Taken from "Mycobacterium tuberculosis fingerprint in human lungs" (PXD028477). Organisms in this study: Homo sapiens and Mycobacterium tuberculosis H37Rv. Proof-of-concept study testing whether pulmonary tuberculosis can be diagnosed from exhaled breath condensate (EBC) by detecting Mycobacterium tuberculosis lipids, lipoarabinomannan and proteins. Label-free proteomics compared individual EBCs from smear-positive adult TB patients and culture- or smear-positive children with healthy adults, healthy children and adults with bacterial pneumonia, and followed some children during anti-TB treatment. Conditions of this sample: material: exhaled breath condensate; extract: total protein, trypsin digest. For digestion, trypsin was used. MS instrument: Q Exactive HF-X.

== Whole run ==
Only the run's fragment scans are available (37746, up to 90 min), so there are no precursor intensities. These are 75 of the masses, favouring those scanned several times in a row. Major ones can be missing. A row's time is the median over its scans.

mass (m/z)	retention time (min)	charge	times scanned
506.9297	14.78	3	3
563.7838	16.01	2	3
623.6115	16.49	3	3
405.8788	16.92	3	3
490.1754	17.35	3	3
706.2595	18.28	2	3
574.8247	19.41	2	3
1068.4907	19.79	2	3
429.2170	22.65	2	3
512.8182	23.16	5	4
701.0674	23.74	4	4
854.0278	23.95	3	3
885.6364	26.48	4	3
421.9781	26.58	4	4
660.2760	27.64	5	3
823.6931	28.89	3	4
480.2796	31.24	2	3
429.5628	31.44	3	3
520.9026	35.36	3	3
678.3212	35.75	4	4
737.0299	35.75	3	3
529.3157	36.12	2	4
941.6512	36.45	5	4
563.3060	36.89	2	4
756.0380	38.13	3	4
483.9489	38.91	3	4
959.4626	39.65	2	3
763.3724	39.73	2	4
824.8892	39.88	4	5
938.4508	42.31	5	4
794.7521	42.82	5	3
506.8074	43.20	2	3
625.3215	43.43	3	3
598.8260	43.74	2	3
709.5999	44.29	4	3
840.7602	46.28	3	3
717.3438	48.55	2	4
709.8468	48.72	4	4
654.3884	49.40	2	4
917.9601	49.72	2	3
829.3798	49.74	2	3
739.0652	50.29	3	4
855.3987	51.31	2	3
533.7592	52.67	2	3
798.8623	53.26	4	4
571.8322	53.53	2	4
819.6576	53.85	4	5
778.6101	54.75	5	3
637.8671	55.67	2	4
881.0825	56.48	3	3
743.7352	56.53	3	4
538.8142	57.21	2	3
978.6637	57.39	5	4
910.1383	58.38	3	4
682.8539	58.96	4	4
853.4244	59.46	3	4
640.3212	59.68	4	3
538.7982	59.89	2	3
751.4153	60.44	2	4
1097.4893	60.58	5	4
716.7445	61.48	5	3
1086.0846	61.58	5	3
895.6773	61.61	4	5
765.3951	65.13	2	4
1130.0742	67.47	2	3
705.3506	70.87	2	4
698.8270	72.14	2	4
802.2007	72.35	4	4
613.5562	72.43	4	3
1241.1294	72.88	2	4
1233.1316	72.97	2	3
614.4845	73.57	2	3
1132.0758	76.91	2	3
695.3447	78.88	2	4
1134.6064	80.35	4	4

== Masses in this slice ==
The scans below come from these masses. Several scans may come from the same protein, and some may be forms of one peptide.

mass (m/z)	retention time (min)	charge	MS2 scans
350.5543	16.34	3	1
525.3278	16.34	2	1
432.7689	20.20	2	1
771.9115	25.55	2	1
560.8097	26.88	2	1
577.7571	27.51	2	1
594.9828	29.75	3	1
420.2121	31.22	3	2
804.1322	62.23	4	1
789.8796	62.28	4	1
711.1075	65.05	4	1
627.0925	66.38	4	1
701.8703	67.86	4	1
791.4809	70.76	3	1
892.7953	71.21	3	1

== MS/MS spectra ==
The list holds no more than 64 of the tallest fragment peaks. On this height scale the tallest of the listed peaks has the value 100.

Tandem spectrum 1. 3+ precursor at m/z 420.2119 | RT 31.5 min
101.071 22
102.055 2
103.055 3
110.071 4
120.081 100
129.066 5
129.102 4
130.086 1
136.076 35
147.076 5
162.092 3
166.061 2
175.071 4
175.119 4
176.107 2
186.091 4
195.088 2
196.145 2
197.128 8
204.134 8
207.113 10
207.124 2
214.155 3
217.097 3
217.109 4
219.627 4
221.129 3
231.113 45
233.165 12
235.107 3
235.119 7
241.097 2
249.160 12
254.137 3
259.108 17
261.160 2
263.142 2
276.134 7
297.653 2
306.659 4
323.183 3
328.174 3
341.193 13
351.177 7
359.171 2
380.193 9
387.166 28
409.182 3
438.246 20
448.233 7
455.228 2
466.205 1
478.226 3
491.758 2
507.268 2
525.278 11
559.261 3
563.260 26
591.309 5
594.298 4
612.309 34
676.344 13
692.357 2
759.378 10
Peptide call: none found

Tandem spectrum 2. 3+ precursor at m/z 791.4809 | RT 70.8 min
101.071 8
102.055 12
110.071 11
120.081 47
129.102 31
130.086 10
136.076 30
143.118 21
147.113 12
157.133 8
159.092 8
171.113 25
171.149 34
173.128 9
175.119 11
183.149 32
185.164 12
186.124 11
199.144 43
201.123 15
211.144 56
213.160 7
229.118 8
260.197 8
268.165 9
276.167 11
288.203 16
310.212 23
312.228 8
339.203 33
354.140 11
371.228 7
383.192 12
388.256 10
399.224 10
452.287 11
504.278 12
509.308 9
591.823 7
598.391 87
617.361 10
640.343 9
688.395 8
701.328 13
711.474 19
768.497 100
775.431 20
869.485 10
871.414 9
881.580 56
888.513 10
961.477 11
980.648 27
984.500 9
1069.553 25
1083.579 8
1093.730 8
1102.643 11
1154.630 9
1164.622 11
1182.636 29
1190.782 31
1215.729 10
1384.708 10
Peptide call: VVLSSGSGPGLDLPLVLGLPLQLK
Chance of being right: 0.99
Fragment matches:
147.113 → y1
260.197 → y2
388.256 → y3
598.391 → y5
711.474 → y6
768.497 → y7
881.580 → y8
980.648 → y9
1093.730 → y10
1190.782 → y11
199.144 → b2
312.228 → b3
1069.553 → b12
1182.636 → b13
129.102 → y1-H2O
130.086 → y1-NH3
371.228 → y3-NH3
1164.622 → b13-H2O
171.149 → a2
143.118 → internal GL-CO
171.113 → internal GL
173.128 → internal LS-CO
183.149 → internal LP-CO
185.164 → internal VL-CO
201.123 → internal LS
211.144 → internal LP
213.160 → internal VL
229.118 → internal LD
268.165 → internal PGL
310.212 → internal PLV
339.203 → internal PLQ
383.192 → internal PGLD
399.224 → internal GLDL
452.287 → internal LPLQ
101.071 → imm. Q

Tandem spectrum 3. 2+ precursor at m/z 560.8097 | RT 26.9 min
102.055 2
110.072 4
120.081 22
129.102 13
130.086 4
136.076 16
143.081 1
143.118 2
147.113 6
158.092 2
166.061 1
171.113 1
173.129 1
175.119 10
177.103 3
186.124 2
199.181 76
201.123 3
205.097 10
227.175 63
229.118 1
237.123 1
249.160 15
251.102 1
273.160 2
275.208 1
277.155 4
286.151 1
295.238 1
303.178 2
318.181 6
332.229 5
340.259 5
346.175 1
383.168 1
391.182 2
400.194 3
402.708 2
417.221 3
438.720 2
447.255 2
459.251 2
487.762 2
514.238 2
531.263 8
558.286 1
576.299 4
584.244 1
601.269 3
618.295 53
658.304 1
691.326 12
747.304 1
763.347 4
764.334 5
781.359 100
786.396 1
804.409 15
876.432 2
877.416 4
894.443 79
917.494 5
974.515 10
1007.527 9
Peptide call: LLIYSNNQR
Chance of being right: 0.99
Fragment matches:
175.119 → y1
303.178 → y2
417.221 → y3
531.263 → y4
618.295 → y5
781.359 → y6
391.182 → y6(2+)
894.443 → y7
1007.527 → y8
227.175 → b2
340.259 → b3
158.092 → y1-NH3
286.151 → y2-NH3
400.194 → y3-NH3
514.238 → y4-NH3
601.269 → y5-NH3
763.347 → y6-H2O
764.334 → y6-NH3
876.432 → y7-H2O
877.416 → y7-NH3
438.720 → y7-H2O(2+)
199.181 → a2
249.160 → internal IY-CO
251.102 → internal YS
277.155 → internal IY
136.076 → imm. Y

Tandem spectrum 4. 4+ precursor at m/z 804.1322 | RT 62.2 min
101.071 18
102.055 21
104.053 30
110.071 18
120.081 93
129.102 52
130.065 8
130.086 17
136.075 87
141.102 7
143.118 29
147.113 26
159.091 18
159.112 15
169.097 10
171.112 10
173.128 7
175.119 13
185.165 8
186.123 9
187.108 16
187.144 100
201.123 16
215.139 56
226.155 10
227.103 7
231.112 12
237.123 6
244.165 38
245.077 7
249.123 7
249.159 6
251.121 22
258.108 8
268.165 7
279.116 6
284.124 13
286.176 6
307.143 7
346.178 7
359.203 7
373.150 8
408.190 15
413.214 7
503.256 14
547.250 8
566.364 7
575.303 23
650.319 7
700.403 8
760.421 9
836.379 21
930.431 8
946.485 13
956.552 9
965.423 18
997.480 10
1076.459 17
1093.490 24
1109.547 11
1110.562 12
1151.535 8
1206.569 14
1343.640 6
Peptide call: TLMFGSYLDDEKNWGLSFYADK(cam)PETTK
Chance of being right: 0.40
Fragment matches:
147.113 → y1
575.303 → y5
760.421 → y6
946.485 → y8
1109.547 → y9
1343.640 → y11
215.139 → b2
346.178 → b3
129.102 → y1-H2O
130.086 → y1-NH3
187.144 → a2
143.118 → internal GL-CO
171.112 → internal GL
173.128 → internal LS-CO
201.123 → internal LS
227.103 → internal PE
245.077 → internal DE
251.121 → internal MF-CO
279.116 → internal MF
102.055 → imm. E
104.053 → imm. M
120.081 → imm. F
136.075 → imm. Y
159.091 → imm. W

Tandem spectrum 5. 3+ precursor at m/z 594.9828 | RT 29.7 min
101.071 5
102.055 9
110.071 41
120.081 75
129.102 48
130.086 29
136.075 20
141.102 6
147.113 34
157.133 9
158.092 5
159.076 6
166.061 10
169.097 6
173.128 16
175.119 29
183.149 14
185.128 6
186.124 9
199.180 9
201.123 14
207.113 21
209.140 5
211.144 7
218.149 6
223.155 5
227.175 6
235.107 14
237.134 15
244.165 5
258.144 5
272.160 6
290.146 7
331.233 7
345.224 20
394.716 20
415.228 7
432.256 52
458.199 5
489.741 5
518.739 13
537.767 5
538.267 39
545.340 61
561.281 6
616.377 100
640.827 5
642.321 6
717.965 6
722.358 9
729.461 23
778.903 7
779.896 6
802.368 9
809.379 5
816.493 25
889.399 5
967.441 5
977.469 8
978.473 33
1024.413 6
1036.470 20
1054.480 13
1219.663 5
Peptide call: FSGSK(cam)SGTSASLAISGLR
Chance of being right: 0.70
Fragment matches:
175.119 → y1
345.224 → y3
432.256 → y4
545.340 → y5
616.377 → y6
729.461 → y7
816.493 → y8
1219.663 → y13
235.107 → b2
809.379 → b8
967.441 → b10
1054.480 → b11
158.092 → y1-NH3
415.228 → y4-NH3
1036.470 → b11-H2O
518.739 → b11-H2O(2+)
207.113 → a2
157.133 → internal LA-CO
159.076 → internal GT
173.128 → internal SL-CO
185.128 → internal LA
201.123 → internal SL
258.144 → internal ISG
272.160 → internal ASL
120.081 → imm. F

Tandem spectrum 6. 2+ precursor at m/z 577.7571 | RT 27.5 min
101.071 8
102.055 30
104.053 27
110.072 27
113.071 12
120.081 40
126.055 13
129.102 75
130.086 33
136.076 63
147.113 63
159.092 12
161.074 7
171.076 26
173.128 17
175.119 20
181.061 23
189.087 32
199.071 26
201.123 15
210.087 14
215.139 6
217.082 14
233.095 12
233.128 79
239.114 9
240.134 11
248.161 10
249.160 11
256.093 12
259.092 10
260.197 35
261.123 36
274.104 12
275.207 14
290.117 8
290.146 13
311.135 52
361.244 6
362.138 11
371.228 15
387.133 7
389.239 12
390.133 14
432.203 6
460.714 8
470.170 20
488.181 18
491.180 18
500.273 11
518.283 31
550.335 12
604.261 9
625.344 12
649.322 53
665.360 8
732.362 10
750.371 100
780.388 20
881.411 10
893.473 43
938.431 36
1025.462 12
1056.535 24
Peptide call: ESGMTMEELK
Chance of being right: 0.99
Fragment matches:
147.113 → y1
260.197 → y2
389.239 → y3
518.283 → y4
649.322 → y5
750.371 → y6
881.411 → y7
938.431 → y8
1025.462 → y9
217.082 → b2
274.104 → b3
129.102 → y1-H2O
130.086 → y1-NH3
371.228 → y3-H2O
500.273 → y4-H2O
732.362 → y6-H2O
432.203 → y7-H2O(2+)
460.714 → y8-H2O(2+)
199.071 → b2-H2O
256.093 → b3-H2O
387.133 → b4-H2O
488.181 → b5-H2O
102.055 → a1
189.087 → a2
233.095 → internal MT
259.092 → internal EE
290.117 → internal GMT
362.138 → internal TME
390.133 → internal MEE
491.180 → internal TMEE
104.053 → imm. M

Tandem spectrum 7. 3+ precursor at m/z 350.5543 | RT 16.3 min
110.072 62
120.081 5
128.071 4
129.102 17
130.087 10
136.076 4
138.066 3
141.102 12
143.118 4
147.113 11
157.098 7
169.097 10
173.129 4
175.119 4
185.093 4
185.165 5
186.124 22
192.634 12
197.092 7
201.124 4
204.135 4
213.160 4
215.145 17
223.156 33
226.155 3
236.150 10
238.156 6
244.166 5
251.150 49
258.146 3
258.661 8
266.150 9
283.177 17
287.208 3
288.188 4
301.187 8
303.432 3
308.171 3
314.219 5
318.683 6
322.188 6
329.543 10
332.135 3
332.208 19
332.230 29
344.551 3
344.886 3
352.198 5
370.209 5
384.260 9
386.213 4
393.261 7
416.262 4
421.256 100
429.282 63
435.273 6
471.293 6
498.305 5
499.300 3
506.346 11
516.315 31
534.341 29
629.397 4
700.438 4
Peptide call: HLVALSPK(cam)K
Chance of being right: 0.75
Fragment matches:
147.113 → y1
332.230 → y2
429.282 → y3
215.145 → y3(2+)
516.315 → y4
258.661 → y4(2+)
629.397 → y5
700.438 → y6
251.150 → b2
421.256 → b4
534.341 → b5
129.102 → y1-H2O
130.087 → y1-NH3
314.219 → y2-H2O
498.305 → y4-H2O
332.208 → b3-H2O
223.156 → a2
393.261 → a4
506.346 → a5
344.551 → precursor-H2O(3+)
157.098 → internal SP-CO
173.129 → internal LS-CO
185.093 → internal SP
185.165 → internal LV-CO
201.124 → internal LS
213.160 → internal LV
283.177 → internal PK(cam)
352.198 → internal SPK(cam)-H2O
370.209 → internal SPK(cam)
110.072 → imm. H
344.886 → precursor-H2O(3+) isotope

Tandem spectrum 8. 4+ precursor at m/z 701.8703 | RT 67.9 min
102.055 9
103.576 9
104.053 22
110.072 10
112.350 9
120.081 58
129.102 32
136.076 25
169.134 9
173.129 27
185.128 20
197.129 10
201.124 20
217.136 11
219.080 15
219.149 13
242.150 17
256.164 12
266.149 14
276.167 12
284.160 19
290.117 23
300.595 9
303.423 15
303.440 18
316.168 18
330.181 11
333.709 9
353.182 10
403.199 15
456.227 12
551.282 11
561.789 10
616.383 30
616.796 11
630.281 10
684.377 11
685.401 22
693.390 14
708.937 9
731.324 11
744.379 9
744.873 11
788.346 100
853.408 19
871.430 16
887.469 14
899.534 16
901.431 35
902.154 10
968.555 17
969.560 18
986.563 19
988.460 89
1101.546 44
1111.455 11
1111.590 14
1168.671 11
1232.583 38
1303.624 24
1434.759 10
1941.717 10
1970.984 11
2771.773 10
Peptide call: KNIFISPVSISMALAMLSLGTC(cam)GHTR
Chance of being right: 0.99
Fragment matches:
276.167 → y2
630.281 → y5
731.324 → y6
788.346 → y7
901.431 → y8
988.460 → y9
1101.546 → y10
551.282 → y10(2+)
1232.583 → y11
616.796 → y11(2+)
1303.624 → y12
744.379 → y14(2+)
853.408 → y16(2+)
616.383 → b5
899.534 → b8
986.563 → b9
685.401 → b6-H2O
968.555 → b9-H2O
1168.671 → b11-H2O
169.134 → internal PV-CO
173.129 → internal IS-CO
185.128 → internal AL
197.129 → internal PV
201.124 → internal IS
219.080 → internal SM
256.164 → internal ALA
266.149 → internal SPV-H2O
284.160 → internal SPV
290.117 → internal SMA
316.168 → internal MAL
403.199 → internal ISMA
104.053 → imm. M
110.072 → imm. H
120.081 → imm. F
969.560 → b9-H2O isotope

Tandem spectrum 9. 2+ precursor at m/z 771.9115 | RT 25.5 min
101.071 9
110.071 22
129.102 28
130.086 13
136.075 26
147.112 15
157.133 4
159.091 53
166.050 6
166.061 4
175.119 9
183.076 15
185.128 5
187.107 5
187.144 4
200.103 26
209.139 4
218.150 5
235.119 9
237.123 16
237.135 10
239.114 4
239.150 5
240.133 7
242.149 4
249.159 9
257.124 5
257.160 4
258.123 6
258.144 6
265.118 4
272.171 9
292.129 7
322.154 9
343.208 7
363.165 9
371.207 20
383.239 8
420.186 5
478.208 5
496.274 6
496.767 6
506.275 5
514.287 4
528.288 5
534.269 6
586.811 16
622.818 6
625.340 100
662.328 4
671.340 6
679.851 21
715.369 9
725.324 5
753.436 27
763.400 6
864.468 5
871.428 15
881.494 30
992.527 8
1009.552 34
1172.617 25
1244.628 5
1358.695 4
Peptide call: LAWYQQKPGQAPR
Chance of being right: 0.99
Fragment matches:
175.119 → y1
272.171 → y2
343.208 → y3
528.288 → y5
625.340 → y6
753.436 → y7
881.494 → y8
1009.552 → y9
1172.617 → y10
586.811 → y10(2+)
1358.695 → y11
679.851 → y11(2+)
715.369 → y12(2+)
185.128 → b2
371.207 → b3
534.269 → b4
662.328 → b5
864.468 → y8-NH3
992.527 → y9-NH3
496.767 → y9-NH3(2+)
671.340 → y11-NH3(2+)
157.133 → a2
506.275 → a4
763.400 → precursor-NH3(2+)
200.103 → internal QA
257.124 → internal QQ
257.160 → internal QK
258.123 → internal AW
292.129 → internal YQ
420.186 → internal YQQ
478.208 → internal WYQ
101.071 → imm. Q
136.075 → imm. Y
159.091 → imm. W

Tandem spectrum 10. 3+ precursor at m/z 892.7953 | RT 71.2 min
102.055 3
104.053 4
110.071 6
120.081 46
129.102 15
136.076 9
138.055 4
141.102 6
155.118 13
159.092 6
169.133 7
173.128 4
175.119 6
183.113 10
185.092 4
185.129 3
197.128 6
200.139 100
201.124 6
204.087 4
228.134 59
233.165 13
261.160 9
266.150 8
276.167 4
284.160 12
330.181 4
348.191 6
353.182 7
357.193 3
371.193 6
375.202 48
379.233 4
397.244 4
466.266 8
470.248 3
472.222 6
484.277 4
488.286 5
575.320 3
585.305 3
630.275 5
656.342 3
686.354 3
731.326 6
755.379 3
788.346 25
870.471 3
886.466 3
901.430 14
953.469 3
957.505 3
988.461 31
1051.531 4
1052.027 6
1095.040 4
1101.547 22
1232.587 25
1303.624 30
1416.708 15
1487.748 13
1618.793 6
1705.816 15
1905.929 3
Against scan 8, the neutral mass is about 128.09 Da lighter. Shared peaks include scan 8's y5, y6, y7, y8, y9, y10, y11 and y12. Shifted by that mass: scan 8's b5 to 488.286 (b4 here).
Peptide call: NIFISPVSISMALAMLSLGTC(cam)GHTR
Chance of being right: 0.99
Fragment matches:
175.119 → y1
276.167 → y2
470.248 → y4
630.275 → y5
731.326 → y6
788.346 → y7
901.430 → y8
988.461 → y9
1101.547 → y10
1232.587 → y11
1303.624 → y12
1416.708 → y13
1487.748 → y14
1618.793 → y15
1705.816 → y16
1905.929 → y18
953.469 → y18(2+)
1051.531 → y20(2+)
1095.040 → y21(2+)
228.134 → b2
375.202 → b3
488.286 → b4
575.320 → b5
357.193 → b3-H2O
200.139 → a2
169.133 → internal PV-CO
173.128 → internal IS-CO
183.113 → internal IS-H2O
185.092 → internal SP
185.129 → internal AL
197.128 → internal PV
201.124 → internal IS
233.165 → internal IF-CO
261.160 → internal IF
266.150 → internal SPV-H2O
284.160 → internal SPV
330.181 → internal FIS-H2O
348.191 → internal FIS
371.193 → internal SPVS
397.244 → internal ISPV
484.277 → internal PVSIS
104.053 → imm. M
110.071 → imm. H
120.081 → imm. F
1052.027 → y20(2+) isotope

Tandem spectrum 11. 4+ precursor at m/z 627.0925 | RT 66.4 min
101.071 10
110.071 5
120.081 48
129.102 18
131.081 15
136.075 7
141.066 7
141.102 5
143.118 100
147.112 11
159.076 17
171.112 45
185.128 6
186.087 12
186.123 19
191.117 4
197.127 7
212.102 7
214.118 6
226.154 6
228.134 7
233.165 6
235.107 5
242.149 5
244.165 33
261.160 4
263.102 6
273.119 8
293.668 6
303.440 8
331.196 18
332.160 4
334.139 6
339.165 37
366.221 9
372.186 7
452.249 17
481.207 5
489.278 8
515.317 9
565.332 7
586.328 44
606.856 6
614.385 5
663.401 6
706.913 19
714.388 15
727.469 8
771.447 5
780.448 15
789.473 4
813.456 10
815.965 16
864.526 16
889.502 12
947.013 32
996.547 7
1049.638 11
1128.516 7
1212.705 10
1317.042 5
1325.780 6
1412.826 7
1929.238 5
Peptide call: GLASANVDFAFSLYK(cam)HLVALSPK
Chance of being right: 0.90
Fragment matches:
147.112 → y1
244.165 → y2
331.196 → y3
515.317 → y5
614.385 → y6
727.469 → y7
864.526 → y8
1049.638 → y9
1212.705 → y10
606.856 → y10(2+)
1325.780 → y11
663.401 → y11(2+)
1412.826 → y12
706.913 → y12(2+)
780.448 → y13(2+)
815.965 → y14(2+)
889.502 → y15(2+)
947.013 → y16(2+)
996.547 → y17(2+)
171.112 → b2
242.149 → b3
129.102 → y1-H2O
226.154 → y2-H2O
771.447 → y13-H2O(2+)
143.118 → a2
131.081 → internal AS-CO
141.066 → internal AS-H2O
159.076 → internal AS
185.128 → internal LA
186.087 → internal AN
186.123 → internal NV-CO
214.118 → internal NV
235.107 → internal FS
263.102 → internal DF
273.119 → internal SAN
334.139 → internal DFA
372.186 → internal SANV
481.207 → internal DFAF
110.071 → imm. H
120.081 → imm. F
136.075 → imm. Y

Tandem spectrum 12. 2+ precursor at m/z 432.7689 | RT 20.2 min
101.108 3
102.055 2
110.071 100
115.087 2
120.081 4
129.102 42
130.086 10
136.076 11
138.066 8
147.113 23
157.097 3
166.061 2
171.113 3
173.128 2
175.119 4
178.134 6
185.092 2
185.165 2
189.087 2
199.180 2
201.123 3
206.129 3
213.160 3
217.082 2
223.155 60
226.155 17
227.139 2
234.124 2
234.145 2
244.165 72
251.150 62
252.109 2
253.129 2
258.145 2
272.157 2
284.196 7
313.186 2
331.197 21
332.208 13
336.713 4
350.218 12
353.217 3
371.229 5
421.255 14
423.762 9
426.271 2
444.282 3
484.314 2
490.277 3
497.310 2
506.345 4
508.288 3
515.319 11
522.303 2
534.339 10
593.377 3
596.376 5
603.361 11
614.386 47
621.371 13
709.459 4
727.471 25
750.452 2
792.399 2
Compared with scan 11, the neutral mass is about 1640.82 Da lighter. Shared peaks include scan 11's y1, y2, y3, y5, y6 and y7.
Peptide call: HLVALSPK
Chance of being right: 0.99
Fragment matches:
147.113 → y1
244.165 → y2
331.197 → y3
444.282 → y4
515.319 → y5
614.386 → y6
727.471 → y7
251.150 → b2
350.218 → b3
421.255 → b4
534.339 → b5
621.371 → b6
129.102 → y1-H2O
130.086 → y1-NH3
226.155 → y2-H2O
227.139 → y2-NH3
313.186 → y3-H2O
426.271 → y4-H2O
497.310 → y5-H2O
596.376 → y6-H2O
709.459 → y7-H2O
332.208 → b3-H2O
603.361 → b6-H2O
223.155 → a2
506.345 → a5
593.377 → a6
423.762 → precursor-H2O(2+)
157.097 → internal SP-CO
171.113 → internal VA
173.128 → internal LS-CO
185.092 → internal SP
185.165 → internal LV-CO
201.123 → internal LS
213.160 → internal LV
284.196 → internal LVA
371.229 → internal VALS
101.108 → imm. K
110.071 → imm. H

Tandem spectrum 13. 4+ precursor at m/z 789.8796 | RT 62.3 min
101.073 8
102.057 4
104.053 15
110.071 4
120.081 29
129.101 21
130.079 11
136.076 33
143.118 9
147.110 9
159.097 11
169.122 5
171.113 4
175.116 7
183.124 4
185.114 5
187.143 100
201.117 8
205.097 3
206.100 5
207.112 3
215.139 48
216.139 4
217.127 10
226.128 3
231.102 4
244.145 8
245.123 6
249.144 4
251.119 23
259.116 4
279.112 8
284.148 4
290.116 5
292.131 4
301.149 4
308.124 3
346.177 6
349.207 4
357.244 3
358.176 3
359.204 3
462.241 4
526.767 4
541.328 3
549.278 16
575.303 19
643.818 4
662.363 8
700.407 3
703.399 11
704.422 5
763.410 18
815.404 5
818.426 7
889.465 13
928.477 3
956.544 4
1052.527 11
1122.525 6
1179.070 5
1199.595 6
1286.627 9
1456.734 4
Peptide call: TLMFGSYLDDEKNWGLSFYADKPETTK
Chance of being right: 0.99
Fragment matches:
349.207 → y3
575.303 → y5
703.399 → y6
818.426 → y7
889.465 → y8
1052.527 → y9
526.767 → y9(2+)
1199.595 → y10
1286.627 → y11
643.818 → y11(2+)
1456.734 → y13
1122.525 → y19(2+)
1179.070 → y20(2+)
215.139 → b2
346.177 → b3
129.101 → y1-H2O
187.143 → a2
143.118 → internal GL-CO
171.113 → internal GL
205.097 → internal FG
290.116 → internal GSY-H2O
292.131 → internal FGS
308.124 → internal GSY
104.053 → imm. M
120.081 → imm. F
136.076 → imm. Y

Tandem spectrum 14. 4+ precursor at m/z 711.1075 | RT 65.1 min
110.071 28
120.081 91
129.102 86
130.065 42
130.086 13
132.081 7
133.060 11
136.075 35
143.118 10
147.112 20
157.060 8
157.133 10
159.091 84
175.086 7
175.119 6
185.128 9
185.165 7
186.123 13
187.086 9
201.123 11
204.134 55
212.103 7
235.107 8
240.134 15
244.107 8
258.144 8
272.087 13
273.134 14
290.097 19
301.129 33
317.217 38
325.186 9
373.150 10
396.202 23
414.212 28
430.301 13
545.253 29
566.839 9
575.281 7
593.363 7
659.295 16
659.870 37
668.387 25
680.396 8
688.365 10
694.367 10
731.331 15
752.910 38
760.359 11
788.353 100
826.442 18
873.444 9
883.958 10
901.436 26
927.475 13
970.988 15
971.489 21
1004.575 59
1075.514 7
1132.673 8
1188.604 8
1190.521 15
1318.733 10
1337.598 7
Peptide call: HYLMWGLSSDFWGEKPNLSYIIGK
Chance of being right: 0.99
Fragment matches:
147.112 → y1
204.134 → y2
317.217 → y3
430.301 → y4
593.363 → y5
680.396 → y6
1004.575 → y9
1132.673 → y10
566.839 → y10(2+)
1318.733 → y12
659.870 → y12(2+)
752.910 → y13(2+)
826.442 → y14(2+)
883.958 → y15(2+)
927.475 → y16(2+)
970.988 → y17(2+)
301.129 → b2
414.212 → b3
545.253 → b4
731.331 → b5
788.353 → b6
901.436 → b7
1190.521 → b10
1337.598 → b11
129.102 → y1-H2O
130.086 → y1-NH3
186.123 → y2-H2O
396.202 → b3-H2O
760.359 → a6
873.444 → a7
201.123 → internal LS
212.103 → internal PN
240.134 → internal EK-H2O
244.107 → internal WG
258.144 → internal EK
272.087 → internal SSD-H2O
290.097 → internal SSD
325.186 → internal PNL
373.150 → internal WGE
575.281 → internal PNLSY
688.365 → internal PNLSYI
110.071 → imm. H
120.081 → imm. F
136.075 → imm. Y
159.091 → imm. W
971.489 → y17(2+) isotope

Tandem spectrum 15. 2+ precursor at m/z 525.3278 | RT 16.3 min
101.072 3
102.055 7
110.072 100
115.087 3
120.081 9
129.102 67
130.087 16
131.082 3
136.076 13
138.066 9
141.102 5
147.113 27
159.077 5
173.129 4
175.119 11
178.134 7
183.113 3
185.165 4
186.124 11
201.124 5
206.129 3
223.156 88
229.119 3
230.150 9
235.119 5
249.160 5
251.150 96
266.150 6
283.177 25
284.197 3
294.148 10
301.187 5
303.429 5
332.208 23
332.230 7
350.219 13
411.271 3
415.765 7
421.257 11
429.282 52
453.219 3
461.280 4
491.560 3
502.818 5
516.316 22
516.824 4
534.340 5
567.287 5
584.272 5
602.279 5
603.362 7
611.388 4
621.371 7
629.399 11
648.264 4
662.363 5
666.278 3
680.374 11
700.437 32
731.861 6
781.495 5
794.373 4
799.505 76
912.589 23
Compared with scan 12, the neutral mass is about 185.12 Da heavier. Shared peaks include that scan's b2, b3, b4, b5, b6 and y1. Shifted by that mass: scan 12's y2 to 429.282 (y3 here), y3 to 516.316 (y4 here), y4 to 629.399 (y5 here), y5 to 700.437 (y6 here), y6 to 799.505 (y7 here).
Peptide call: HLVALSPK(cam)K
Chance of being right: 0.90
Fragment matches:
147.113 → y1
332.230 → y2
429.282 → y3
516.316 → y4
629.399 → y5
700.437 → y6
799.505 → y7
912.589 → y8
251.150 → b2
350.219 → b3
421.257 → b4
534.340 → b5
621.371 → b6
129.102 → y1-H2O
130.087 → y1-NH3
411.271 → y3-H2O
611.388 → y5-H2O
781.495 → y7-H2O
332.208 → b3-H2O
603.362 → b6-H2O
223.156 → a2
173.129 → internal LS-CO
183.113 → internal LS-H2O
201.124 → internal LS
283.177 → internal PK(cam)
284.197 → internal LVA
110.072 → imm. H

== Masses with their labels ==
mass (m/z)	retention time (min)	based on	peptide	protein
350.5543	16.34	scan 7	HLVALSPK(cam)K (uncertain)	SERPINA6, if the peptide is right
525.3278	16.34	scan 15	HLVALSPK(cam)K	SERPINA6
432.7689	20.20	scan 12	HLVALSPK	SERPINA6
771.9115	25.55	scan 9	LAWYQQKPGQAPR	IGKV3-20 (or a close relative)
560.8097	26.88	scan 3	LLIYSNNQR	IGLV1-47 (or a close relative)
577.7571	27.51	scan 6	ESGMTMEELK	C4BPB
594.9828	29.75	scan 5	FSGSK(cam)SGTSASLAISGLR (uncertain)	IGLV1-47, if the peptide is right
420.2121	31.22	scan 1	no label	-
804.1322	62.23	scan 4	TLMFGSYLDDEKNWGLSFYADK(cam)PETTK (only a guess)	ORM2, if the peptide is right
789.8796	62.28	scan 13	TLMFGSYLDDEKNWGLSFYADKPETTK	ORM2
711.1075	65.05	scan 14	HYLMWGLSSDFWGEKPNLSYIIGK	C3
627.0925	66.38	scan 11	GLASANVDFAFSLYK(cam)HLVALSPK	SERPINA6
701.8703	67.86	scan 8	KNIFISPVSISMALAMLSLGTC(cam)GHTR	SERPINA6
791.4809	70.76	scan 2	VVLSSGSGPGLDLPLVLGLPLQLK	SHBG
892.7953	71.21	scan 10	NIFISPVSISMALAMLSLGTC(cam)GHTR	SERPINA6

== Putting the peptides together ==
- Scans 8, 10, 11, 12 and 15: 5 peptides of Corticosteroid-binding globulin (SERPINA6, P08185). These scans cover residues 38-86 of its 405 residues. Scan 7 may belong here too.